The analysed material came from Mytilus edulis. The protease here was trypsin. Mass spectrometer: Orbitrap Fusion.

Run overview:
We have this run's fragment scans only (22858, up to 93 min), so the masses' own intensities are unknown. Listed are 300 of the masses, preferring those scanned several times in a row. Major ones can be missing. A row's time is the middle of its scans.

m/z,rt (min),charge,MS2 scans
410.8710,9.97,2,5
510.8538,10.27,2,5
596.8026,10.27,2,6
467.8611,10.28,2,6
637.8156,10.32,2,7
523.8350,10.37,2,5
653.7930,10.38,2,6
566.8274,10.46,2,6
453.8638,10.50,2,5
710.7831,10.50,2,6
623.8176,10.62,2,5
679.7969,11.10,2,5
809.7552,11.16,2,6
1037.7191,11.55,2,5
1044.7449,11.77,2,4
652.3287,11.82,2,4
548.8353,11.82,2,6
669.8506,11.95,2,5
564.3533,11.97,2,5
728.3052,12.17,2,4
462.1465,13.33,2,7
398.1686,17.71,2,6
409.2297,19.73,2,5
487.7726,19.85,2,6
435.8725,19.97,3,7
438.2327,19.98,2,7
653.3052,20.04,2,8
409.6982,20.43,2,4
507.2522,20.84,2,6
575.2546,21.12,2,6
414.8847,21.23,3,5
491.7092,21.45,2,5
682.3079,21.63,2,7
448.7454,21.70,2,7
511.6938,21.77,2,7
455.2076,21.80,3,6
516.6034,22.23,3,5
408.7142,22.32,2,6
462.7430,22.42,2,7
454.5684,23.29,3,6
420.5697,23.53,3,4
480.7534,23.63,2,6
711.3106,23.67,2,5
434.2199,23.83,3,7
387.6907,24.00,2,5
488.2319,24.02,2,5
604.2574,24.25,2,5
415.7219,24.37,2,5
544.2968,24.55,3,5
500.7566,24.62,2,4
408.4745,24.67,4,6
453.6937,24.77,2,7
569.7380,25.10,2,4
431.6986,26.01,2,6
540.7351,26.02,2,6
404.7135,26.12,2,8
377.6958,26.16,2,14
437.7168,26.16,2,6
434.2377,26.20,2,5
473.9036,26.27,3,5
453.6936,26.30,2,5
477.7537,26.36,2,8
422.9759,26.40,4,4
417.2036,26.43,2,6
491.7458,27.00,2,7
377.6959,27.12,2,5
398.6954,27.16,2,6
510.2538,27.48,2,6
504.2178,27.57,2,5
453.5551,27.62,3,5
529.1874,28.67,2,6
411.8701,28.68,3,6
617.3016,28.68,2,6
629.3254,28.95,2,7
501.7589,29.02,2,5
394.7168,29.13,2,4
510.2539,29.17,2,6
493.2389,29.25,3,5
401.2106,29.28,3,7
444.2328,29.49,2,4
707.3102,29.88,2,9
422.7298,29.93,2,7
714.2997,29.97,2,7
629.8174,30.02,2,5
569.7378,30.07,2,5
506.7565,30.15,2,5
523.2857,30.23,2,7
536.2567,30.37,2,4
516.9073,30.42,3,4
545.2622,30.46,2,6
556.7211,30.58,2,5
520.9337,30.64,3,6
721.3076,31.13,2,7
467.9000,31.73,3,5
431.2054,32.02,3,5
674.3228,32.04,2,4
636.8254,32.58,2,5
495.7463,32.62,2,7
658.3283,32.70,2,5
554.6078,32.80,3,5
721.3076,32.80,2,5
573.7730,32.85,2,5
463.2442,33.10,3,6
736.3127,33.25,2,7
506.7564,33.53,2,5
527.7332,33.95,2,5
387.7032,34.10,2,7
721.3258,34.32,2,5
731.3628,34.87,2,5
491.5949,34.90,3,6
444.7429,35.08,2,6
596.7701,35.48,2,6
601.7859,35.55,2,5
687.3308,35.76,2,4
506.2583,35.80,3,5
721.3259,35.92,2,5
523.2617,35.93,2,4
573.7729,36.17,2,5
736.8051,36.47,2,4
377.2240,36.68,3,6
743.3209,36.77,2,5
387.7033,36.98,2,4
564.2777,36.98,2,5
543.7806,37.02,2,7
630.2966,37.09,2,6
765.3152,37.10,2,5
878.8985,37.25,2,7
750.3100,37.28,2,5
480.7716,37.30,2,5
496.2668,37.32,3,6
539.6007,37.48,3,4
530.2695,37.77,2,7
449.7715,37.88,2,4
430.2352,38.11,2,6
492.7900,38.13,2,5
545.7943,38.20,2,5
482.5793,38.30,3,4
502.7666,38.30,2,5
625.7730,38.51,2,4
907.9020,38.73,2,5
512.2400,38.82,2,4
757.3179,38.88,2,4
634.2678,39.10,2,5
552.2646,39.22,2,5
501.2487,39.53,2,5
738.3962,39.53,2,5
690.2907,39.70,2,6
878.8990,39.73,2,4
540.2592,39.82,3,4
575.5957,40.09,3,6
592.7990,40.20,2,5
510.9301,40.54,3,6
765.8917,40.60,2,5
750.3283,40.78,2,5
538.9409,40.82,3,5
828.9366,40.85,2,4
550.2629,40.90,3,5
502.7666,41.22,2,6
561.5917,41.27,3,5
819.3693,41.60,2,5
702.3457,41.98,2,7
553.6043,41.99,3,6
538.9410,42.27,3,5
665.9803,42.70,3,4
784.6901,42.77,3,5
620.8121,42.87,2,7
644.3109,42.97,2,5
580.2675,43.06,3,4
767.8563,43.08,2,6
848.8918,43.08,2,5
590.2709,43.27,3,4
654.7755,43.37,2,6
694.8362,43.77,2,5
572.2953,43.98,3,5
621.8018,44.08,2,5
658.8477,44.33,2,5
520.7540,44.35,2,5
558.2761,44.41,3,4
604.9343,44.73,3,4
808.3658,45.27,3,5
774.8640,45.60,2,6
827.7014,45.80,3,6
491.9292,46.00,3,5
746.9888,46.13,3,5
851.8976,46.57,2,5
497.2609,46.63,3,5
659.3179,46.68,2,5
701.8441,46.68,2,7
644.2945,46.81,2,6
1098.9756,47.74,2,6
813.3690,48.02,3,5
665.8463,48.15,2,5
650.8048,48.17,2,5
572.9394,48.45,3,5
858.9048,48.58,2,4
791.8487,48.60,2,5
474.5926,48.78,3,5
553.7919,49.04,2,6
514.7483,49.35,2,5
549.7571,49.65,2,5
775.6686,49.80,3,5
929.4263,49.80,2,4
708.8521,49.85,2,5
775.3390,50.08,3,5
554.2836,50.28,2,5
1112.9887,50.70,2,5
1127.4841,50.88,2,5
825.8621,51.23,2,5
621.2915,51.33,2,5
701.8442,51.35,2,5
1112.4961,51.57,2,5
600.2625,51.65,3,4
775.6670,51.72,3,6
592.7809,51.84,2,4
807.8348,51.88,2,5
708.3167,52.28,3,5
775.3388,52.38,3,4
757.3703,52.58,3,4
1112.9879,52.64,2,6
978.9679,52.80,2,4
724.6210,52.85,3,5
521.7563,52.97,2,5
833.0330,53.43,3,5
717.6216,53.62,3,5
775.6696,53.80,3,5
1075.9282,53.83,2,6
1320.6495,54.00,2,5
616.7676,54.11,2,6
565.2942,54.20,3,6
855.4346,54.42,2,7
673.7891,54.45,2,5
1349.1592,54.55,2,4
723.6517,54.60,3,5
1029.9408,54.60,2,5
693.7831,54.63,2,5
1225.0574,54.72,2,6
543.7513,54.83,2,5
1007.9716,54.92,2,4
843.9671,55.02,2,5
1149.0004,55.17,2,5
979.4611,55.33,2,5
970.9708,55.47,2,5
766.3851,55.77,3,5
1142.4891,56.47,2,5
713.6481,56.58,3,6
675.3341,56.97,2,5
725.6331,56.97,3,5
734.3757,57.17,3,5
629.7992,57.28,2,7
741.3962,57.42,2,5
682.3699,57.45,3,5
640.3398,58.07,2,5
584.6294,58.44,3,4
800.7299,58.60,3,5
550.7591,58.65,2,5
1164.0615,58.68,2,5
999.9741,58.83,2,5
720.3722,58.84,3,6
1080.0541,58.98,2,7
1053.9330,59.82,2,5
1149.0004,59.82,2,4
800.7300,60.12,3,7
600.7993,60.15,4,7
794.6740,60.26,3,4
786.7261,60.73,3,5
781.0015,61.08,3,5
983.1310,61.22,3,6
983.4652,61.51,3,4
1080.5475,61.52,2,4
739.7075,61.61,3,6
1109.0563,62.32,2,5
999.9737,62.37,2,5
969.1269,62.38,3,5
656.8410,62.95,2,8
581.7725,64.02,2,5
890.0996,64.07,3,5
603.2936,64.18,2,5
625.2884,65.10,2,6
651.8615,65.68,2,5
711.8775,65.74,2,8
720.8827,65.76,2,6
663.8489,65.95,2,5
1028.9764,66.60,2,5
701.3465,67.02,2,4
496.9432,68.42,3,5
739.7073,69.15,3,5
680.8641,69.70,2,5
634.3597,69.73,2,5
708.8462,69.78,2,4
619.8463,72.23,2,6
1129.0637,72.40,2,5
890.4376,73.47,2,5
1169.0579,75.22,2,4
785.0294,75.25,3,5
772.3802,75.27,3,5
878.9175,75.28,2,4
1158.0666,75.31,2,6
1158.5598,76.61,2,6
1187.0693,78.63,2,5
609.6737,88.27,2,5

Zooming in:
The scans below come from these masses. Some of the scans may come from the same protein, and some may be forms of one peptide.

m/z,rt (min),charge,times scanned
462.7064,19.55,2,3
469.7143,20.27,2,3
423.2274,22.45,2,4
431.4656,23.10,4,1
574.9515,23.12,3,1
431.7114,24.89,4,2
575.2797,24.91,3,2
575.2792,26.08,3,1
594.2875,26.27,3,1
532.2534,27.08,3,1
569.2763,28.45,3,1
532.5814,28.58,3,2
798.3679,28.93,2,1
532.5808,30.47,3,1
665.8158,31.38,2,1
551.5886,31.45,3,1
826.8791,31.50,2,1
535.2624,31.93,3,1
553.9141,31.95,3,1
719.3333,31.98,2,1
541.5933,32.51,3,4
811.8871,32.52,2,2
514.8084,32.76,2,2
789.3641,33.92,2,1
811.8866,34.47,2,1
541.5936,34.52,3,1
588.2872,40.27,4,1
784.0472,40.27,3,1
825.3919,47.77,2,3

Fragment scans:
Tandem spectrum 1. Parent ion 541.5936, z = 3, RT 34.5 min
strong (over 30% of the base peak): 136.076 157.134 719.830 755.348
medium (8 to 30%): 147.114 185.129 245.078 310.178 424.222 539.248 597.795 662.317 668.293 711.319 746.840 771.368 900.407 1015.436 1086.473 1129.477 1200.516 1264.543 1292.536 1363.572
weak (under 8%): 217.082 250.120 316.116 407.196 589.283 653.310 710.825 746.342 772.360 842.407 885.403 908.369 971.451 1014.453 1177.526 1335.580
Top candidate: LADELRQEQ(deam)DNYK
Estimated probability: 98%
Next best: nothing close
From: Paramyosin (MEDL_24660, A0A8S3RM96)
Peak labels: 136.076: immonium Y, 147.114: y1, 157.134: a2, 185.129: b2, 217.082: int. DE-CO, 245.078: int. DE, 310.178: y2, 316.116: int. ADE, 407.196: y3-NH3, 424.222: y3, 539.248: y4, 589.283: y9-NH3++, 597.795: y9++, 653.310: y10-H2O++, 662.317: y10++, 668.293: y5, 710.825: y11-H2O++, 711.319: y11-NH3++, 719.830: y11++, 746.342: y12-H2O++, 746.840: y12-NH3++, 755.348: y12++, 908.369: y7-NH3

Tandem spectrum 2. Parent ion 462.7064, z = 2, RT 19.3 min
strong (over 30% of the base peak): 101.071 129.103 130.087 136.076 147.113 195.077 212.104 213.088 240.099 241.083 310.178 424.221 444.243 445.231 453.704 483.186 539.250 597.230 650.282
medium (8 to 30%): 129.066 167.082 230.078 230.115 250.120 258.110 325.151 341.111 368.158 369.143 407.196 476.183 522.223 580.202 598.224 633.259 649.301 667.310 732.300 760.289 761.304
Against scan 1, this peptide measures about 698.36 Da lighter. Recurring here: that scan's y1, y2, y3 and y4.
Top candidate: QEQDNYK
Estimated probability: 99%
Next best: nothing close
From: Paramyosin (MEDL_24660, A0A8S3RM96)
Peak labels: 101.071: a1, 129.103: y1-H2O, 130.087: y1-NH3, 136.076: immonium Y, 147.113: y1, 230.078: int. DN, 230.115: a2, 240.099: b2-H2O, 241.083: b2-NH3, 258.110: b2, 310.178: y2, 325.151: y5-H2O++, 368.158: b3-H2O, 369.143: b3-NH3, 407.196: y3-NH3, 424.221: y3, 453.704: prec-H2O++, 483.186: b4-H2O, 522.223: y4-NH3, 539.250: y4, 597.230: b5-H2O, 649.301: y5-H2O, 650.282: y5-NH3, 667.310: y5, 760.289: b6-H2O

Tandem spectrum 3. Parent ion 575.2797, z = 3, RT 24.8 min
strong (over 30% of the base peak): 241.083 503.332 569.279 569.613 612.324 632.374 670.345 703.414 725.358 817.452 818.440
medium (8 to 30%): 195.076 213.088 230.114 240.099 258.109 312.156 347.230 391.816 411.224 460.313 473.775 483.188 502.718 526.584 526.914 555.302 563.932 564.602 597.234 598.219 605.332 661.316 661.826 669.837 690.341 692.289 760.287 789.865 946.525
Top candidate: QEQDNYKN(deam)AESLRK
Estimated probability: 98%
Next best: nothing close
From: Paramyosin (MEDL_24660, A0A8S3RM96)
Peak labels: 230.114: a2, 240.099: b2-H2O, 241.083: b2-NH3, 258.109: b2, 473.775: y8++, 483.188: b4-H2O, 503.332: y4, 555.302: y9++, 569.279: prec-H2O+++, 569.613: prec-H2O+++ isotope, 597.234: b5-H2O, 612.324: y10++, 632.374: y5, 669.837: y11++, 703.414: y6, 725.358: y12-NH3++, 760.287: b6-H2O, 818.440: y7, 946.525: y8

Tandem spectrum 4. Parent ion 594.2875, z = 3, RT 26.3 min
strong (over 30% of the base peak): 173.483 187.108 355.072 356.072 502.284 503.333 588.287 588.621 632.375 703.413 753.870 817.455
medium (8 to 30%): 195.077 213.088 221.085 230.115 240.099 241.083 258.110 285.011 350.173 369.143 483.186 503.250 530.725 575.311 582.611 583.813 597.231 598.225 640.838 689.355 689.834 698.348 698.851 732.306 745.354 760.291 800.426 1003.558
Against scan 3, the neutral mass is about 57.02 Da heavier. The peaks in common include scan 3's b2, y4, y5 and y6. Moved by the same mass, divided by the ion's charge: that scan's y8 to 1003.558, y8++ to 502.284, y9++ to 583.813, y10++ to 640.838, y11++ to 698.348.
Top candidate: QEQDNYK(cm)NAESLRK
Estimated probability: 75%
Next best: nothing close
From: Paramyosin (MEDL_24660, A0A8S3RM96), if the peptide is right
Peak labels: 230.115: a2, 240.099: b2-H2O, 241.083: b2-NH3, 258.110: b2, 350.173: int. YK(cm), 369.143: b3-NH3, 483.186: b4-H2O, 502.284: y8++, 503.333: y4, 530.725: b8-H2O++, 583.813: y9++, 588.287: prec-H2O+++, 588.621: prec-NH3+++, 597.231: b5-H2O, 632.375: y5, 640.838: y10++, 689.834: y11-NH3++, 698.348: y11++, 698.851: y11++ isotope, 703.413: y6, 753.870: y12-NH3++, 760.291: b6-H2O, 800.426: y7-NH3, 817.455: y7, 1003.558: y8

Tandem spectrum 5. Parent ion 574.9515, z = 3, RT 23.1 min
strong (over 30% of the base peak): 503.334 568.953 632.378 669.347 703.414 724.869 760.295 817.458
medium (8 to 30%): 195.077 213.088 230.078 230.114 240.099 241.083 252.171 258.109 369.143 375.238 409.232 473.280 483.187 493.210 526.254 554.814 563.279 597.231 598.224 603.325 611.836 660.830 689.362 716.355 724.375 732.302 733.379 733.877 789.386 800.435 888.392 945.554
Against scan 3, this peptide measures about 0.98 Da lighter. The peaks in common include that scan's b2, y4, y5 and y6. Shifted by that mass, divided by the ion's charge: that scan's y7 to 817.458, y8 to 945.554, y8++ to 473.280, y9++ to 554.814, y10++ to 611.836.
Top candidate: QEQDNYKNAESLRK
Estimated probability: 99%
Next best: nothing close
From: Paramyosin (MEDL_24660, A0A8S3RM96)
Peak labels: 230.078: int. DN, 230.114: a2, 240.099: b2-H2O, 241.083: b2-NH3, 252.171: y4++, 258.109: b2, 369.143: b3-NH3, 409.232: y7++, 473.280: y8++, 483.187: b4-H2O, 503.334: y4, 554.814: y9++, 568.953: prec-H2O+++, 597.231: b5-H2O, 603.325: y10-NH3++, 611.836: y10++, 632.378: y5, 660.830: y11-NH3++, 669.347: y11++, 703.414: y6, 724.375: y12-H2O++, 724.869: y12-NH3++, 733.379: y12++, 733.877: y12++ isotope, 760.295: b6-H2O, 789.386: y13-NH3++, 800.435: y7-NH3, 817.458: y7, 888.392: b7-H2O, 945.554: y8

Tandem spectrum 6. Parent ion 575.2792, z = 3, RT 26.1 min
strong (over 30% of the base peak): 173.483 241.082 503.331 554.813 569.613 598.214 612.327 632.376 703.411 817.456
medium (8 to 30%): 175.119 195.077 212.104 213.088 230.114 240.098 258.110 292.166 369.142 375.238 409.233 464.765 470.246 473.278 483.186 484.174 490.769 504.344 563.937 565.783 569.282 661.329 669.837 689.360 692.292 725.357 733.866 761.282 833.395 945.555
The same precursor as scan 3. A modification may sit on another residue here, which would move the fragments between the two sites. The peaks in common include that scan's b2, y4, y5, y6, y10++ and y11++.
Top candidate: QEQDN(deam)YKNAESLRK
Estimated probability: 99%
Next best: nothing close
From: Paramyosin (MEDL_24660, A0A8S3RM96)
Peak labels: 230.114: a2, 240.098: b2-H2O, 241.082: b2-NH3, 258.110: b2, 292.166: int. YK, 369.142: b3-NH3, 409.233: y7++, 464.765: y8-NH3++, 473.278: y8++, 483.186: b4-H2O, 484.174: b4-NH3, 503.331: y4, 554.813: y9++, 569.282: prec-H2O+++, 569.613: prec-NH3+++, 598.214: b5-H2O, 612.327: y10++, 632.376: y5, 661.329: y11-NH3++, 669.837: y11++, 703.411: y6, 725.357: y12-NH3++, 733.866: y12++, 761.282: b6-H2O, 817.456: y7, 945.555: y8

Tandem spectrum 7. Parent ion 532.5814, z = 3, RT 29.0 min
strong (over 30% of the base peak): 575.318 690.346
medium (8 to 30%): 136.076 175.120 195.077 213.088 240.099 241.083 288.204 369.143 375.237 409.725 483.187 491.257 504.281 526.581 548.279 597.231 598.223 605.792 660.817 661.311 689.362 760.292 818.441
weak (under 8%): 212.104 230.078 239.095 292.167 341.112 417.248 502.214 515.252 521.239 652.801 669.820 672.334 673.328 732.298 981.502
Compared with scan 6, the neutral mass is about 128.09 Da lighter. Shifted by that mass, divided by the ion's charge: scan 6's y4 to 375.237 (y3 here), y5 to 504.281 (y4 here), y6 to 575.318 (y5 here), y10++ to 548.279 (y9++ here), y11++ to 605.792 (y10++ here).
Top candidate: QEQDNYKN(deam)AESLR
Estimated probability: 99%
Next best: nothing close
From: Paramyosin (MEDL_24660, A0A8S3RM96)
Peak labels: 136.076: immonium Y, 175.120: y1, 230.078: int. DN, 240.099: b2-H2O, 241.083: b2-NH3, 288.204: y2, 292.167: int. YK, 369.143: b3-NH3, 375.237: y3, 409.725: y7++, 483.187: b4-H2O, 491.257: y8++, 502.214: b8-H2O++, 504.281: y4, 521.239: int. DNYK, 526.581: prec-H2O+++, 548.279: y9++, 575.318: y5, 597.231: b5-H2O, 605.792: y10++, 660.817: y11-H2O++, 661.311: y11-NH3++, 669.820: y11++, 672.334: y6-H2O, 690.346: y6, 760.292: b6-H2O, 818.441: y7, 981.502: y8

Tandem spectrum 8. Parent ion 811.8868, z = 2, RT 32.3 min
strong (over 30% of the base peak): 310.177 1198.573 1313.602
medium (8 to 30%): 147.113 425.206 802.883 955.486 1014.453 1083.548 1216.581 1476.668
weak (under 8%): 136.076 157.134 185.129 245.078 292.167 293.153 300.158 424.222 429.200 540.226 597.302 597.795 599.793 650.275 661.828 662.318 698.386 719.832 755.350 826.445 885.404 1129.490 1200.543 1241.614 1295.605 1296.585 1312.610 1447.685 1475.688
The same neutral mass as scan 1, at another charge, but 2 min earlier. A modification may sit on another residue here, which would move the fragments between the two sites. The peaks in common include that scan's b2, y1, y2, y9++, y10++, y11++ and y12++.
Top candidate: LADELRQEQDN(deam)YK
Estimated probability: 99%
Next best: nothing close
From: Paramyosin (MEDL_24660, A0A8S3RM96)
Peak labels: 136.076: immonium Y, 147.113: y1, 157.134: a2, 185.129: b2, 245.078: int. DE, 292.167: y2-H2O, 293.153: y2-NH3, 300.158: b3, 310.177: y2, 425.206: y3, 429.200: b4, 540.226: y4, 597.795: y9++, 599.793: b10++, 650.275: y5-H2O, 662.318: y10++, 698.386: b6, 719.832: y11++, 755.350: y12++, 802.883: prec-H2O++, 826.445: b7, 955.486: b8, 1083.548: b9, 1198.573: b10, 1295.605: b11-H2O, 1296.585: b11-NH3, 1313.602: b11, 1476.668: b12

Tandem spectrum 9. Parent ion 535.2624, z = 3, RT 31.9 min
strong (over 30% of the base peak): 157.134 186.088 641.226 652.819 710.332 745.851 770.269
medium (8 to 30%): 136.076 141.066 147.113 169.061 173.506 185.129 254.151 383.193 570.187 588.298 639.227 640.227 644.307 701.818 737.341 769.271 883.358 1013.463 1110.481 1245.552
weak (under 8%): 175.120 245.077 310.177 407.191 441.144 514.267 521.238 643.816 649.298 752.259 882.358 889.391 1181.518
Relative to scan 1, this peptide measures about 18.99 Da lighter. Recurring here: scan 1's b2, y1 and y2. Moved by the same mass, divided by the ion's charge: that scan's y5 to 649.298, y9++ to 588.298, y10++ to 652.819, y11++ to 710.332, y12++ to 745.851.
Top candidate: LADELRQEQD(-h2o)NYK
Estimated probability: 85%
Next best: nothing close
From: Paramyosin (MEDL_24660, A0A8S3RM96)
Peak labels: 136.076: immonium Y, 147.113: y1, 157.134: a2, 185.129: b2, 245.077: int. DE, 310.177: y2, 407.191: y3-NH3, 514.267: int. DELR, 521.238: y4, 588.298: y9++, 643.816: y10-H2O++, 644.307: y10-NH3++, 649.298: y5, 652.819: y10++, 701.818: y11-NH3++, 710.332: y11++, 737.341: y12-NH3++, 745.851: y12++

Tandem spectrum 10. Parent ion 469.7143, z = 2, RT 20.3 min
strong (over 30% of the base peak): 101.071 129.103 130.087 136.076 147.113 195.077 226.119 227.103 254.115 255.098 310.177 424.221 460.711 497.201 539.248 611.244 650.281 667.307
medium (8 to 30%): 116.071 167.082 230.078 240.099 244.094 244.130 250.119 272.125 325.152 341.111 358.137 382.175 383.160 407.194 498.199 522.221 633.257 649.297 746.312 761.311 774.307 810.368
Relative to scan 2, this peptide measures about 14.02 Da heavier. The peaks in common include scan 2's y1, y2, y3, y4 and y5. Moved by the same mass: scan 2's b2 to 272.125.
Top candidate: QE(me)QDNYK
Estimated probability: 90%
Next best: nothing close
From: Paramyosin (MEDL_24660, A0A8S3RM96)
Peak labels: 101.071: a1, 129.103: y1-H2O, 130.087: y1-NH3, 136.076: immonium Y, 147.113: y1, 230.078: int. DN, 244.094: int. QD, 244.130: a2, 254.115: b2-H2O, 255.098: b2-NH3, 272.125: b2, 310.177: y2, 325.152: y5-H2O++, 358.137: int. QDN, 382.175: b3-H2O, 383.160: b3-NH3, 407.194: y3-NH3, 424.221: y3, 460.711: prec-H2O++, 497.201: b4-H2O, 522.221: y4-NH3, 539.248: y4, 611.244: b5-H2O, 649.297: y5-H2O, 650.281: y5-NH3, 667.307: y5, 774.307: b6-H2O, 810.368: y6

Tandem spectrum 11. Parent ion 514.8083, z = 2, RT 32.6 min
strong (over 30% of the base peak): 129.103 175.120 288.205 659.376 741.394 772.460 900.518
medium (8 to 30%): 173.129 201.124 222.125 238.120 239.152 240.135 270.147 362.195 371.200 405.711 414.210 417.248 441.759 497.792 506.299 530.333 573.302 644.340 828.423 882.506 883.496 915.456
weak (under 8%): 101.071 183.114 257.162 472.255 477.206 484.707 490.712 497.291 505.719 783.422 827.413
Top candidate: KQLEIEIR
Estimated probability: 99%
Next best: nothing close
From: Paramyosin (MEDL_24660, A0A8S3RM96)
Peak labels: 101.071: immonium Q, 175.120: y1, 239.152: b2-H2O, 240.135: b2-NH3, 257.162: b2, 288.205: y2, 417.248: y3, 441.759: y7-H2O++, 506.299: prec-NH3++, 530.333: y4, 659.376: y5, 772.460: y6, 882.506: y7-H2O, 883.496: y7-NH3, 900.518: y7

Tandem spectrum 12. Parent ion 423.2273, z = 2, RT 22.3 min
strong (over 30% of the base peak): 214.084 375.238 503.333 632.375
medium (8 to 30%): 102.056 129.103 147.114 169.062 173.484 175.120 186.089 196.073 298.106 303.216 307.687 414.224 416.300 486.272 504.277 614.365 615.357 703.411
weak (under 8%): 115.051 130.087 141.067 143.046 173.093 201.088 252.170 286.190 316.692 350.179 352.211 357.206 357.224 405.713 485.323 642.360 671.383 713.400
Compared with scan 5, this peptide measures about 877.39 Da lighter. Shared peaks include scan 5's y4, y4++, y5 and y6.
Top candidate: (fo)-NAESLRK
Estimated probability: 85%
Next best: nothing close
From: Paramyosin (MEDL_24660, A0A8S3RM96)
Peak labels: 102.056: immonium E, 115.051: a1, 129.103: y1-H2O, 130.087: y1-NH3, 143.046: b1, 147.114: y1, 173.093: int. AE-CO, 186.089: a2, 196.073: b2-H2O, 201.088: int. AE, 214.084: b2, 252.170: y4++, 286.190: y2-NH3, 303.216: y2, 307.687: y5-H2O++, 316.692: y5++, 350.179: b6++, 352.211: y6++, 357.224: int. SLR, 414.224: prec-H2O++, 416.300: y3, 485.323: y4-H2O, 486.272: int. ESLR, 503.333: y4, 614.365: y5-H2O, 632.375: y5, 703.411: y6

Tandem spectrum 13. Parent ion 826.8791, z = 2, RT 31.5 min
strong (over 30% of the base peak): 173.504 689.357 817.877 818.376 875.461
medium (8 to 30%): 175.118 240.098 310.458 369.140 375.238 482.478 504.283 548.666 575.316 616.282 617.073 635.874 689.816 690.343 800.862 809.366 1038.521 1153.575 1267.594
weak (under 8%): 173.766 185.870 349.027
Compared with scan 7, the neutral mass is about 57.02 Da heavier. Shared peaks include scan 7's y1, y3, y4 and y5. Shifted by that mass: that scan's y7 to 875.461, y8 to 1038.521.
Top candidate: QEQDNYK(cm)NAESLR
Estimated probability: 75%
Next best: nothing close
From: Paramyosin (MEDL_24660, A0A8S3RM96), if the peptide is right
Peak labels: 175.118: y1, 240.098: b2-H2O, 369.140: b3-NH3, 375.238: y3, 504.283: y4, 575.316: y5, 689.357: y6, 689.816: y11-NH3++, 817.877: prec-H2O++, 818.376: prec-NH3++, 875.461: y7, 1038.521: y8, 1267.594: y10

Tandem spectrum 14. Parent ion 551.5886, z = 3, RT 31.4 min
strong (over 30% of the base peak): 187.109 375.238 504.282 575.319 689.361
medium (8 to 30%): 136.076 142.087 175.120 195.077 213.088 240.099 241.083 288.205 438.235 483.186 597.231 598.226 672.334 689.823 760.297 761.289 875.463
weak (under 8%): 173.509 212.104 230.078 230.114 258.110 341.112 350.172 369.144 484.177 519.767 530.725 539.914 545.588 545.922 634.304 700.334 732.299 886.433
Compared with scan 7, this peptide measures about 57.02 Da heavier. The peaks in common include that scan's y1, y2, y3, y4 and y5. Shifted by that mass, divided by the ion's charge: that scan's y7 to 875.463, y7++ to 438.235, y8++ to 519.767, y10++ to 634.304.
Top candidate: QEQDNYK(cm)NAESLR
Estimated probability: 75%
Next best: nothing close
From: Paramyosin (MEDL_24660, A0A8S3RM96), if the peptide is right
Peak labels: 136.076: immonium Y, 175.120: y1, 230.078: int. DN, 230.114: a2, 240.099: b2-H2O, 241.083: b2-NH3, 258.110: b2, 288.205: y2, 350.172: int. YK(cm), 369.144: b3-NH3, 375.238: y3, 438.235: y7++, 483.186: b4-H2O, 504.282: y4, 519.767: y8++, 530.725: b8-H2O++, 545.588: prec-H2O+++, 545.922: prec-NH3+++, 575.319: y5, 597.231: b5-H2O, 634.304: y10++, 672.334: y6-NH3, 689.361: y6, 689.823: y11-NH3++, 760.297: b6-H2O, 875.463: y7

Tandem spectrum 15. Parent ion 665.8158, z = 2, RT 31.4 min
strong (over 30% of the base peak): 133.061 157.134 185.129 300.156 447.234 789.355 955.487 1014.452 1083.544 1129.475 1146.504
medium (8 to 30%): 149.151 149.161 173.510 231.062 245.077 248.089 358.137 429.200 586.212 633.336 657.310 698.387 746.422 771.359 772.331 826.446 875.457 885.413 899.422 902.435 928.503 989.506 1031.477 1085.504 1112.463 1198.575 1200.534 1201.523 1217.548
Compared with scan 8, this peptide measures about 292.14 Da lighter. Shared peaks include scan 8's b2, b3, b4, b6, b7, b8, b9 and b10. Moved by the same mass: scan 8's y3 to 133.061 (y1 here), y4 to 248.089 (y2 here).
Top candidate: LADELRQEQDN
Estimated probability: 99%
Next best: nothing close
From: Paramyosin (MEDL_24660, A0A8S3RM96)
Peak labels: 133.061: y1, 157.134: a2, 185.129: b2, 231.062: y2-NH3, 245.077: int. DE, 248.089: y2, 300.156: b3, 358.137: y3-H2O, 429.200: b4, 657.310: prec-NH3++, 698.387: b6, 772.331: y6-NH3, 789.355: y6, 826.446: b7, 885.413: y7-NH3, 902.435: y7, 955.487: b8, 1014.452: y8-NH3, 1031.477: y8, 1083.544: b9, 1129.475: y9-NH3, 1146.504: y9, 1198.575: b10, 1217.548: y10

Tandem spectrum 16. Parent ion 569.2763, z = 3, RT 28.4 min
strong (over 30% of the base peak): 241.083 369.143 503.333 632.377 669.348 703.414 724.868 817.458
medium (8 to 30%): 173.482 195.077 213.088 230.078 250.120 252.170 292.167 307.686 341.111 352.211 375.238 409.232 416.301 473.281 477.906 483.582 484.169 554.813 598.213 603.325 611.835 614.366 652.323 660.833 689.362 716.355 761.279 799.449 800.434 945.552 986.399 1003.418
Against scan 5, the neutral mass is about 17.03 Da lighter. Recurring here: that scan's y6, y7, y7++, y8, y8++, y9++, y10++ and y11++. Moved by the same mass: scan 5's b2 to 241.083.
Top candidate: (pyro)-QEQDNYKNAESLRK
Estimated probability: 99%
Next best: nothing close
From: Paramyosin (MEDL_24660, A0A8S3RM96)
Peak labels: 213.088: a2, 230.078: int. DN, 241.083: b2, 252.170: y4++, 292.167: int. YK, 307.686: y5-H2O++, 352.211: y6++, 369.143: b3, 409.232: y7++, 416.301: y3, 473.281: y8++, 484.169: b4, 503.333: y4, 554.813: y9++, 598.213: b5, 603.325: y10-NH3++, 611.835: y10++, 614.366: y5-H2O, 632.377: y5, 660.833: y11-NH3++, 669.348: y11++, 703.414: y6, 724.868: y12-NH3++, 761.279: b6, 799.449: y7-H2O, 800.434: y7-NH3, 817.458: y7, 945.552: y8, 986.399: b8-NH3, 1003.418: b8

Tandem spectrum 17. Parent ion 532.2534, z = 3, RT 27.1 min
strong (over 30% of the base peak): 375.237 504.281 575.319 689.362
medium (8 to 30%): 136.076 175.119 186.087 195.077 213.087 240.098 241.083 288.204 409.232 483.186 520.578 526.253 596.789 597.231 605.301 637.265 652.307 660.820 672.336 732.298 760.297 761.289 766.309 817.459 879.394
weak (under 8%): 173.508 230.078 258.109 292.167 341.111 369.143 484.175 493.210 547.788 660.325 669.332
Compared with scan 7, this peptide measures about 0.98 Da lighter. The peaks in common include scan 7's y1, y2, y3, y4 and y5. Moved by the same mass, divided by the ion's charge: scan 7's y6 to 689.362, y7 to 817.459, y7++ to 409.232, y9++ to 547.788, y10++ to 605.301.
Top candidate: QEQDNYKNAESLR
Estimated probability: 99%
Next best: nothing close
From: Paramyosin (MEDL_24660, A0A8S3RM96)
Peak labels: 136.076: immonium Y, 175.119: y1, 186.087: int. NA, 230.078: int. DN, 240.098: b2-H2O, 241.083: b2-NH3, 258.109: b2, 288.204: y2, 292.167: int. YK, 369.143: b3-NH3, 375.237: y3, 409.232: y7++, 483.186: b4-H2O, 484.175: b4-NH3, 504.281: y4, 526.253: prec-H2O+++, 547.788: y9++, 575.319: y5, 596.789: y10-NH3++, 597.231: b5-H2O, 605.301: y10++, 660.325: y11-H2O++, 660.820: y11-NH3++, 669.332: y11++, 672.336: y6-NH3, 689.362: y6, 760.297: b6-H2O, 817.459: y7

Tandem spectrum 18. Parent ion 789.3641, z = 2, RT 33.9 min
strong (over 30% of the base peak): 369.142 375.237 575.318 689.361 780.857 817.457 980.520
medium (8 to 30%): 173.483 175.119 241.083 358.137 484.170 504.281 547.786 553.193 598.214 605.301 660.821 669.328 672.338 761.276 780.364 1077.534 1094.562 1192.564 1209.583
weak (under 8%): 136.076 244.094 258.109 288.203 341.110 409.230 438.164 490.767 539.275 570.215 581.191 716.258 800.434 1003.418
Relative to scan 17, the neutral mass is about 17.02 Da lighter. The peaks in common include scan 17's y4, y5, y6, y7, y7++, y9++, y10++ and y11++. Moved by the same mass: scan 17's b2 to 241.083.
Top candidate: (pyro)-QEQDNYKNAESLR
Estimated probability: 99%
Next best: nothing close
From: Paramyosin (MEDL_24660, A0A8S3RM96)
Peak labels: 136.076: immonium Y, 175.119: y1, 241.083: b2, 244.094: int. QD, 258.109: int. EQ, 288.203: y2, 358.137: int. QDN, 369.142: b3, 375.237: y3, 409.230: y7++, 484.170: b4, 490.767: y8++, 504.281: y4, 539.275: y9-NH3++, 547.786: y9++, 570.215: a5, 575.318: y5, 581.191: b5-NH3, 598.214: b5, 605.301: y10++, 660.821: y11-NH3++, 669.328: y11++, 672.338: y6-NH3, 689.361: y6, 761.276: b6, 780.364: prec-H2O++, 780.857: prec-NH3++, 800.434: y7-NH3, 817.457: y7, 980.520: y8, 1003.418: b8, 1077.534: y9-NH3, 1094.562: y9, 1192.564: y10-NH3, 1209.583: y10

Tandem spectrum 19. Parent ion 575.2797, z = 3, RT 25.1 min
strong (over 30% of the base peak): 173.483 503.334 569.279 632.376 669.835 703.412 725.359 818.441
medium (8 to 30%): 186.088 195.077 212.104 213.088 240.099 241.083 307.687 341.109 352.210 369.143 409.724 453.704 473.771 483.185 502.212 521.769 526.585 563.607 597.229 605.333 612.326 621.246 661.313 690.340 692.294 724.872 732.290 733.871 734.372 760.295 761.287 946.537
Same precursor as scan 3 and at about the same time. Shared peaks include that scan's y4, y5, y6, y7, y8, y8++, y10++ and y11++.
Top candidate: QEQDNYKN(deam)AESLRK
Estimated probability: 99%
Next best: nothing close
From: Paramyosin (MEDL_24660, A0A8S3RM96)
Peak labels: 240.099: b2-H2O, 241.083: b2-NH3, 307.687: y5-H2O++, 352.210: y6++, 369.143: b3-NH3, 409.724: y7++, 453.704: b7++, 473.771: y8++, 483.185: b4-H2O, 502.212: b8-H2O++, 503.334: y4, 569.279: prec-H2O+++, 597.229: b5-H2O, 612.326: y10++, 632.376: y5, 669.835: y11++, 703.412: y6, 725.359: y12-NH3++, 733.871: y12++, 734.372: y12++ isotope, 760.295: b6-H2O, 818.441: y7, 946.537: y8

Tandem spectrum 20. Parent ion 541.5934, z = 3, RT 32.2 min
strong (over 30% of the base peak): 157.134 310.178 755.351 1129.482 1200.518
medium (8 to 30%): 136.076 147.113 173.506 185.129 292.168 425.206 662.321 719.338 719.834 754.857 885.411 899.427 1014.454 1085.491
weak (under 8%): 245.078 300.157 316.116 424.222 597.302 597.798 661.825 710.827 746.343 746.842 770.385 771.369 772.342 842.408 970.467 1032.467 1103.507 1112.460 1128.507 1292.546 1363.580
The same precursor as scan 1, but 2 min earlier. A modification may sit on another residue here, which would move the fragments between the two sites. Shared peaks include that scan's b2, y1, y2, y9++, y10++, y11++ and y12++.
Top candidate: LADELRQEQDN(deam)YK
Estimated probability: 90%
Next best: nothing close
From: Paramyosin (MEDL_24660, A0A8S3RM96)
Peak labels: 136.076: immonium Y, 147.113: y1, 157.134: a2, 185.129: b2, 245.078: int. DE, 292.168: y2-H2O, 300.157: b3, 310.178: y2, 316.116: int. ADE, 425.206: y3, 597.798: y9++, 662.321: y10++, 710.827: y11-H2O++, 719.834: y11++, 746.343: y12-H2O++, 746.842: y12-NH3++, 755.351: y12++

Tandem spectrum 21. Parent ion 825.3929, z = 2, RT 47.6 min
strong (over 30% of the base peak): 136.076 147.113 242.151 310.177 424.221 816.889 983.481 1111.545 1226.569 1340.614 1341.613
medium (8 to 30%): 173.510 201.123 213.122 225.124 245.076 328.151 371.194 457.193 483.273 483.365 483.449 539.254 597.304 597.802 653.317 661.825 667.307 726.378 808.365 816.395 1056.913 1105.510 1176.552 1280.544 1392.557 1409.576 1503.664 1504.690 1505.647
Against scan 8, the neutral mass is about 27.01 Da heavier. Shared peaks include that scan's y1 and y2. Moved by the same mass: that scan's b11 to 1340.614, b12 to 1503.664.
Top candidate: (fo)-LADELRQEQDNYK
Estimated probability: 90%
Next best: nothing close
From: Paramyosin (MEDL_24660, A0A8S3RM96)
Peak labels: 136.076: immonium Y, 147.113: y1, 213.122: b2, 245.076: int. DE, 310.177: y2, 328.151: b3, 424.221: y3, 457.193: b4, 539.254: y4, 597.304: y9++, 597.802: y9++ isotope, 653.317: y10-NH3++, 661.825: y10++, 667.307: y5, 726.378: b6, 816.395: prec-H2O++, 816.889: prec-NH3++, 983.481: b8, 1111.545: b9, 1176.552: y9-NH3, 1226.569: b10, 1340.614: b11, 1341.613: b11 isotope, 1503.664: b12

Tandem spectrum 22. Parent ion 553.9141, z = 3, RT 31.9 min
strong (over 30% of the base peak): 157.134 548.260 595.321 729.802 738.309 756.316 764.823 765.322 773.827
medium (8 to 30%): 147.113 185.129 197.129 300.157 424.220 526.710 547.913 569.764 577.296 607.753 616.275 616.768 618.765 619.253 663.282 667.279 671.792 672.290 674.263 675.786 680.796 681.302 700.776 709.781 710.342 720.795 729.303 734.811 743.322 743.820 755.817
Against scan 8, the neutral mass is about 36.96 Da heavier. The peaks in common include that scan's b2, b3 and y1. Shifted by that mass, divided by the ion's charge: that scan's y9++ to 616.275, y10++ to 680.796, y11++ to 738.309, y12++ to 773.827.
Top candidate: LADELRQEQDNYK, carrying a calcium ion in place of two protons (+37.947 Da) at an undetermined site
Estimated probability: 90%
Next best: nothing close
From: Paramyosin (MEDL_24660, A0A8S3RM96)
Peak labels: 147.113: y1, 157.134: a2, 185.129: b2, 300.157: b3, 424.220: y3, 547.913: prec-H2O+++, 616.275: y9++, 618.765: b10++, 667.279: b11-NH3++, 671.792: y10-H2O++, 672.290: y10-H2O++ isotope, 675.786: b11++, 680.796: y10++, 681.302: y10++ isotope, 729.303: y11-H2O++, 729.802: y11-NH3++, 738.309: y11++, 764.823: y12-H2O++, 765.322: y12-NH3++, 773.827: y12++

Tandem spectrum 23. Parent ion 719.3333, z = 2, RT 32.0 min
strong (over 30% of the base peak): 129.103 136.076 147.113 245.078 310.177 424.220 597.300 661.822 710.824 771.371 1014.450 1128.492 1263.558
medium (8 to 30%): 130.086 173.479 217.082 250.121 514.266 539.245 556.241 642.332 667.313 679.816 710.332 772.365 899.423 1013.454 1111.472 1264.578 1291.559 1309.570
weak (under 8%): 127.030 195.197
Compared with scan 2, this peptide measures about 513.25 Da heavier. Shared peaks include that scan's y1, y2, y3 and y4. Moved by the same mass: that scan's b2 to 771.371 (b6 here).
Top candidate: DELRQEQDNYK
Estimated probability: 99%
Next best: nothing close
From: Paramyosin (MEDL_24660, A0A8S3RM96)
Peak labels: 129.103: y1-H2O, 130.086: y1-NH3, 136.076: immonium Y, 147.113: y1, 217.082: a2, 245.078: b2, 310.177: y2, 424.220: y3, 514.266: b4, 539.245: y4, 556.241: b9-NH3++, 597.300: y9++, 661.822: y10++, 710.332: prec-H2O++, 710.824: prec-NH3++, 771.371: b6, 899.423: b7, 1014.450: b8, 1111.472: b9-NH3, 1128.492: b9, 1263.558: a10, 1291.559: b10

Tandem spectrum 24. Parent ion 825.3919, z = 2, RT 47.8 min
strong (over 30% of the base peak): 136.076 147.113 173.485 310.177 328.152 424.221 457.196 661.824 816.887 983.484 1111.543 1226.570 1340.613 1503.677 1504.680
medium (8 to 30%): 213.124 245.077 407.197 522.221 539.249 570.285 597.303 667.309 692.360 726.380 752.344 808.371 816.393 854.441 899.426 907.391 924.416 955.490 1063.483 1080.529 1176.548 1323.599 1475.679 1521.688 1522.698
The same precursor as scan 21 and at about the same time. Recurring here: that scan's b12, y1, y2, y3, y4, y5, y9++ and y10++.
Top candidate: (fo)-LADELRQEQDNYK
Estimated probability: 90%
Next best: nothing close
From: Paramyosin (MEDL_24660, A0A8S3RM96)
Peak labels: 136.076: immonium Y, 147.113: y1, 213.124: b2, 245.077: int. DE, 310.177: y2, 328.152: b3, 407.197: y3-NH3, 424.221: y3, 457.196: b4, 522.221: y4-NH3, 539.249: y4, 570.285: b5, 597.303: y9++, 661.824: y10++, 667.309: y5, 726.380: b6, 752.344: b12++, 816.393: prec-H2O++, 816.887: prec-NH3++, 854.441: b7, 907.391: y7-NH3, 924.416: y7, 955.490: a8, 983.484: b8, 1063.483: y8-NH3, 1111.543: b9, 1226.570: b10, 1323.599: b11-NH3, 1340.613: b11, 1475.679: a12, 1503.677: b12, 1504.680: b12 isotope

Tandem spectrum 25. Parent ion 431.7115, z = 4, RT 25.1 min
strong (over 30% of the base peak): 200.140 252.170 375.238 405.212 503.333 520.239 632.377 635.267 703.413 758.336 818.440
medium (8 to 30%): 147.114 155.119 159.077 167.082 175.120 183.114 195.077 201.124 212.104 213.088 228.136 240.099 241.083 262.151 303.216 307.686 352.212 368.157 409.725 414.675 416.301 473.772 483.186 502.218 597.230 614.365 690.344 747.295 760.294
The same neutral mass as scan 3, in a different charge state and at about the same time. The peaks in common include scan 3's y4, y5, y6, y7 and y8++.
Top candidate: QEQDNYKN(deam)AESLRK
Estimated probability: 99%
Next best: nothing close
From: Paramyosin (MEDL_24660, A0A8S3RM96)
Peak labels: 147.114: y1, 183.114: int. SL-H2O, 200.140: y3-NH3++, 201.124: int. SL, 240.099: b2-H2O, 241.083: b2-NH3, 252.170: y4++, 303.216: y2, 307.686: y5-H2O++, 352.212: y6++, 368.157: b3-H2O, 409.725: y7++, 416.301: y3, 473.772: y8++, 483.186: b4-H2O, 502.218: b8-H2O++, 503.333: y4, 597.230: b5-H2O, 614.365: y5-H2O, 632.377: y5, 703.413: y6, 760.294: b6-H2O, 818.440: y7

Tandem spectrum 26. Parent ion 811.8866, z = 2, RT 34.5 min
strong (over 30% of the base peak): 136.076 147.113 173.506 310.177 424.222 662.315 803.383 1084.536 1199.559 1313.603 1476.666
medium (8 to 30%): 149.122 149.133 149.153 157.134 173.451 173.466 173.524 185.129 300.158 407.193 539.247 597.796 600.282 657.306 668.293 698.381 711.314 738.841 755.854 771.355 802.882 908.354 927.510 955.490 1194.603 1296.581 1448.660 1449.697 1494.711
Same neutral mass as scan 20, in a different charge state, but 2 min later. A modification may sit on another residue here, which would move the fragments between the two sites. Shared peaks include that scan's b2, b3, y1, y2, y9++ and y10++.
Top candidate: LADELRQEQ(deam)DNYK
Estimated probability: 99%
Next best: nothing close
From: Paramyosin (MEDL_24660, A0A8S3RM96)
Peak labels: 136.076: immonium Y, 147.113: y1, 157.134: a2, 185.129: b2, 300.158: b3, 310.177: y2, 407.193: y3-NH3, 424.222: y3, 539.247: y4, 597.796: y9++, 600.282: b10++, 657.306: b11++, 662.315: y10++, 668.293: y5, 698.381: b6, 711.314: y11-NH3++, 738.841: b12++, 802.882: prec-H2O++, 803.383: prec-NH3++, 955.490: b8, 1084.536: b9, 1199.559: b10, 1296.581: b11-NH3, 1313.603: b11, 1476.666: b12

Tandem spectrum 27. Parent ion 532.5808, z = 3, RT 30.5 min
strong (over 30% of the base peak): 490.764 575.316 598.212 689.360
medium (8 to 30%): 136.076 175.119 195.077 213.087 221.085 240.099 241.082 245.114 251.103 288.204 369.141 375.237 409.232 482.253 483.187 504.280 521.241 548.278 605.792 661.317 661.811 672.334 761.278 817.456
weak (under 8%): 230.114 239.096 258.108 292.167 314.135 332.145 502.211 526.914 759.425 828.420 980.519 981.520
Same precursor as scan 7. A modification may sit on another residue here, which would move the fragments between the two sites. Recurring here: scan 7's y1, y2, y3, y4, y5, y9++ and y10++.
Top candidate: QEQDN(deam)YKNAESLR
Estimated probability: 99%
Next best: nothing close
From: Paramyosin (MEDL_24660, A0A8S3RM96)
Peak labels: 136.076: immonium Y, 175.119: y1, 230.114: a2, 240.099: b2-H2O, 241.082: b2-NH3, 258.108: b2, 288.204: y2, 292.167: int. YK, 369.141: b3-NH3, 375.237: y3, 409.232: y7++, 482.253: y8-NH3++, 483.187: b4-H2O, 490.764: y8++, 502.211: b8-H2O++, 504.280: y4, 521.241: int. N(deam)YKN, 548.278: y9++, 575.316: y5, 598.212: b5-H2O, 605.792: y10++, 672.334: y6-NH3, 689.360: y6, 761.278: b6-H2O, 817.456: y7, 980.519: y8, 981.520: y8 isotope

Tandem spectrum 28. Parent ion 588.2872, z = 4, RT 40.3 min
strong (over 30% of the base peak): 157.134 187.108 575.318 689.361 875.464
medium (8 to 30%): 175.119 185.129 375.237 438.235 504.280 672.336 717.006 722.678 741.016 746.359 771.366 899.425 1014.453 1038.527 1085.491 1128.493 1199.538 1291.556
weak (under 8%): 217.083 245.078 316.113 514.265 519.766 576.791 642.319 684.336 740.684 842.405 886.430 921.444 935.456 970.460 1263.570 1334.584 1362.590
Compared with scan 17, the neutral mass is about 755.38 Da heavier. The peaks in common include scan 17's y1, y3, y4, y5 and y6.
Top candidate: LADELRQEQDNYK(cm)NAESLR
Estimated probability: 75%
Next best: nothing close
From: Paramyosin (MEDL_24660, A0A8S3RM96), if the peptide is right
Peak labels: 157.134: a2, 175.119: y1, 185.129: b2, 217.083: int. ES, 245.078: int. DE, 316.113: int. ADE, 375.237: y3, 438.235: y7++, 504.280: y4, 514.265: int. DELR, 519.766: y8++, 575.318: y5, 576.791: y9++, 672.336: y6-NH3, 684.336: y16+++, 689.361: y6, 722.678: y17+++, 746.359: y18+++, 875.464: y7, 1038.527: y8

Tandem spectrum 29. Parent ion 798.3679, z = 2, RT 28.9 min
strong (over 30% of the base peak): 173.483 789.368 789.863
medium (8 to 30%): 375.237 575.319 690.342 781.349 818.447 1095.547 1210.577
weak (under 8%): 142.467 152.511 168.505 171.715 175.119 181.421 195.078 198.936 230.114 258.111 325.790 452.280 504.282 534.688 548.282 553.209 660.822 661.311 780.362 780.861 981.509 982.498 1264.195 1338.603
Same neutral mass as scan 27, at another charge, but 2 min earlier. A modification may sit on another residue here, which would move the fragments between the two sites. Recurring here: that scan's b2, y1, y3, y4, y5 and y9++.
Top candidate: QEQDNYKN(deam)AESLR
Estimated probability: 99%
Next best: nothing close
From: Paramyosin (MEDL_24660, A0A8S3RM96)
Peak labels: 175.119: y1, 230.114: a2, 258.111: b2, 375.237: y3, 504.282: y4, 548.282: y9++, 575.319: y5, 660.822: y11-H2O++, 661.311: y11-NH3++, 690.342: y6, 789.368: prec-H2O++, 789.863: prec-NH3++, 818.447: y7, 981.509: y8, 1095.547: y9, 1210.577: y10

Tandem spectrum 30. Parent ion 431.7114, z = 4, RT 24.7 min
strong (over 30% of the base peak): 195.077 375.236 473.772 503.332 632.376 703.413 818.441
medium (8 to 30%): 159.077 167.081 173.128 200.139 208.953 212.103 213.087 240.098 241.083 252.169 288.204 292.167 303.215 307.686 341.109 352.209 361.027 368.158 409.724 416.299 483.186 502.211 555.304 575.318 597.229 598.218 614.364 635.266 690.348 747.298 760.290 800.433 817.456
Same precursor as scan 25 and at about the same time. Recurring here: that scan's y4, y4++, y5, y6, y6++, y7, y7++ and y8++.
Top candidate: QEQDNYKN(deam)AESLRK
Estimated probability: 99%
Next best: nothing close
From: Paramyosin (MEDL_24660, A0A8S3RM96)
Peak labels: 200.139: y3-NH3++, 240.098: b2-H2O, 241.083: b2-NH3, 252.169: y4++, 292.167: int. YK, 303.215: y2, 307.686: y5-H2O++, 352.209: y6++, 368.158: b3-H2O, 409.724: y7++, 416.299: y3, 473.772: y8++, 483.186: b4-H2O, 502.211: b8-H2O++, 503.332: y4, 555.304: y9++, 597.229: b5-H2O, 598.218: b5-NH3, 614.364: y5-H2O, 632.376: y5, 703.413: y6, 760.290: b6-H2O, 800.433: y7-H2O, 818.441: y7

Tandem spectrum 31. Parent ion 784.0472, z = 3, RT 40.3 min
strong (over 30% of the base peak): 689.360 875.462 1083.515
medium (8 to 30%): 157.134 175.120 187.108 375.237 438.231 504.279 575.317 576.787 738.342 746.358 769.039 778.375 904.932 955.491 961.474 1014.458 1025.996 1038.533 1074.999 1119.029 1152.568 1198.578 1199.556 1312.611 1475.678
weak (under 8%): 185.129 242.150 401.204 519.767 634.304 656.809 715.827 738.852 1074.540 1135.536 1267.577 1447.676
Against scan 17, this peptide measures about 755.38 Da heavier. Shared peaks include scan 17's y1, y3, y4, y5 and y6.
Top candidate: LADELRQEQDNYK(cm)NAESLR
Estimated probability: 75%
Next best: nothing close
From: Paramyosin (MEDL_24660, A0A8S3RM96), if the peptide is right
Peak labels: 157.134: a2, 175.120: y1, 185.129: b2, 375.237: y3, 401.204: int. AESL, 438.231: y7++, 504.279: y4, 519.767: y8++, 575.317: y5, 576.787: y9++, 634.304: y10++, 656.809: b11++, 689.360: y6, 738.342: b12++, 746.358: y18+++, 778.375: prec-NH3+++, 875.462: y7, 904.932: y14++, 955.491: b8, 961.474: y15++, 1025.996: y16++, 1038.533: y8, 1074.999: y17-NH3++, 1083.515: y17++, 1119.029: y18++, 1135.536: y9-NH3, 1152.568: y9, 1198.578: b10, 1312.611: b11, 1447.676: a12, 1475.678: b12

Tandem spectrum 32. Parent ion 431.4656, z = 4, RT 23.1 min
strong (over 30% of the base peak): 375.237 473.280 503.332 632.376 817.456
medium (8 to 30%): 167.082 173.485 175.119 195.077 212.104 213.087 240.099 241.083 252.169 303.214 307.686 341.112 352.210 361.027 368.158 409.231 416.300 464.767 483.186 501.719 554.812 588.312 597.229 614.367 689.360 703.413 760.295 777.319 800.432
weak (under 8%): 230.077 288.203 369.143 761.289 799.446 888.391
Same neutral mass as scan 5, in a different charge state and at about the same time. Shared peaks include scan 5's y4, y4++, y5, y6, y7, y7++, y8++ and y9++.
Top candidate: QEQDNYKNAESLRK
Estimated probability: 99%
Next best: nothing close
From: Paramyosin (MEDL_24660, A0A8S3RM96)
Peak labels: 230.077: int. DN, 240.099: b2-H2O, 241.083: b2-NH3, 252.169: y4++, 303.214: y2, 307.686: y5-H2O++, 352.210: y6++, 368.158: b3-H2O, 369.143: b3-NH3, 409.231: y7++, 416.300: y3, 464.767: y8-NH3++, 473.280: y8++, 483.186: b4-H2O, 501.719: b8-H2O++, 503.332: y4, 554.812: y9++, 597.229: b5-H2O, 614.367: y5-H2O, 632.376: y5, 703.413: y6, 760.295: b6-H2O, 799.446: y7-H2O, 800.432: y7-NH3, 817.456: y7, 888.391: b7-H2O

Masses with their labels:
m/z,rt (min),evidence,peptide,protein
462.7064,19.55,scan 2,QEQDNYK,Paramyosin (A0A8S3RM96)
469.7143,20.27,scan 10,QE(me)QDNYK,Paramyosin (A0A8S3RM96)
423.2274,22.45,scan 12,(fo)-NAESLRK,Paramyosin (A0A8S3RM96)
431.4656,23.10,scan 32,QEQDNYKNAESLRK,Paramyosin (A0A8S3RM96)
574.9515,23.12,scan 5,QEQDNYKNAESLRK,Paramyosin (A0A8S3RM96)
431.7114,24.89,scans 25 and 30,QEQDNYKN(deam)AESLRK,Paramyosin (A0A8S3RM96)
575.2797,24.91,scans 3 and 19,QEQDNYKN(deam)AESLRK,Paramyosin (A0A8S3RM96)
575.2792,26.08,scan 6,QEQDN(deam)YKNAESLRK,Paramyosin (A0A8S3RM96)
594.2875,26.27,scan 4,QEQDNYK(cm)NAESLRK (uncertain),"Paramyosin (A0A8S3RM96), if the peptide is right"
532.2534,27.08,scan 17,QEQDNYKNAESLR,Paramyosin (A0A8S3RM96)
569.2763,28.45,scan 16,(pyro)-QEQDNYKNAESLRK,Paramyosin (A0A8S3RM96)
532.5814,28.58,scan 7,QEQDNYKN(deam)AESLR,Paramyosin (A0A8S3RM96)
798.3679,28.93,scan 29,QEQDNYKN(deam)AESLR,Paramyosin (A0A8S3RM96)
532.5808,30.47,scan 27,QEQDN(deam)YKNAESLR,Paramyosin (A0A8S3RM96)
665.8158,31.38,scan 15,LADELRQEQDN,Paramyosin (A0A8S3RM96)
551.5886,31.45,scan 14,QEQDNYK(cm)NAESLR (uncertain),"Paramyosin (A0A8S3RM96), if the peptide is right"
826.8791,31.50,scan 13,QEQDNYK(cm)NAESLR (uncertain),"Paramyosin (A0A8S3RM96), if the peptide is right"
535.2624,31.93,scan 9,LADELRQEQD(-h2o)NYK,Paramyosin (A0A8S3RM96)
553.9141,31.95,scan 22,"LADELRQEQDNYK plus a calcium ion in place of two protons (+37.947 Da), site not determined",Paramyosin (A0A8S3RM96)
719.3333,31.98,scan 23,DELRQEQDNYK,Paramyosin (A0A8S3RM96)
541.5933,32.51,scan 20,LADELRQEQDN(deam)YK,Paramyosin (A0A8S3RM96)
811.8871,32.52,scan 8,LADELRQEQDN(deam)YK,Paramyosin (A0A8S3RM96)
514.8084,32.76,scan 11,KQLEIEIR,Paramyosin (A0A8S3RM96)
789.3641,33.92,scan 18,(pyro)-QEQDNYKNAESLR,Paramyosin (A0A8S3RM96)
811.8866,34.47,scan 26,LADELRQEQ(deam)DNYK,Paramyosin (A0A8S3RM96)
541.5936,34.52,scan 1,LADELRQEQ(deam)DNYK,Paramyosin (A0A8S3RM96)
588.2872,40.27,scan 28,LADELRQEQDNYK(cm)NAESLR (uncertain),"Paramyosin (A0A8S3RM96), if the peptide is right"
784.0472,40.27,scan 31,LADELRQEQDNYK(cm)NAESLR (uncertain),"Paramyosin (A0A8S3RM96), if the peptide is right"
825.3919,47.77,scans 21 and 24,(fo)-LADELRQEQDNYK,Paramyosin (A0A8S3RM96)

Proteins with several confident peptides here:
- Scans 1, 2, 3, 5, 6, 7, 8, 9, 10, 11, 12, 15, 16, 17, 18, 19, 20, 21, 22, 23, 24, 25, 26, 27, 29, 30 and 32: 8 peptides of Paramyosin (MEDL_24660, A0A8S3RM96). These scans cover residues 692-718 of its 869 residues. Scans 4, 13, 14, 28 and 31 may belong here too.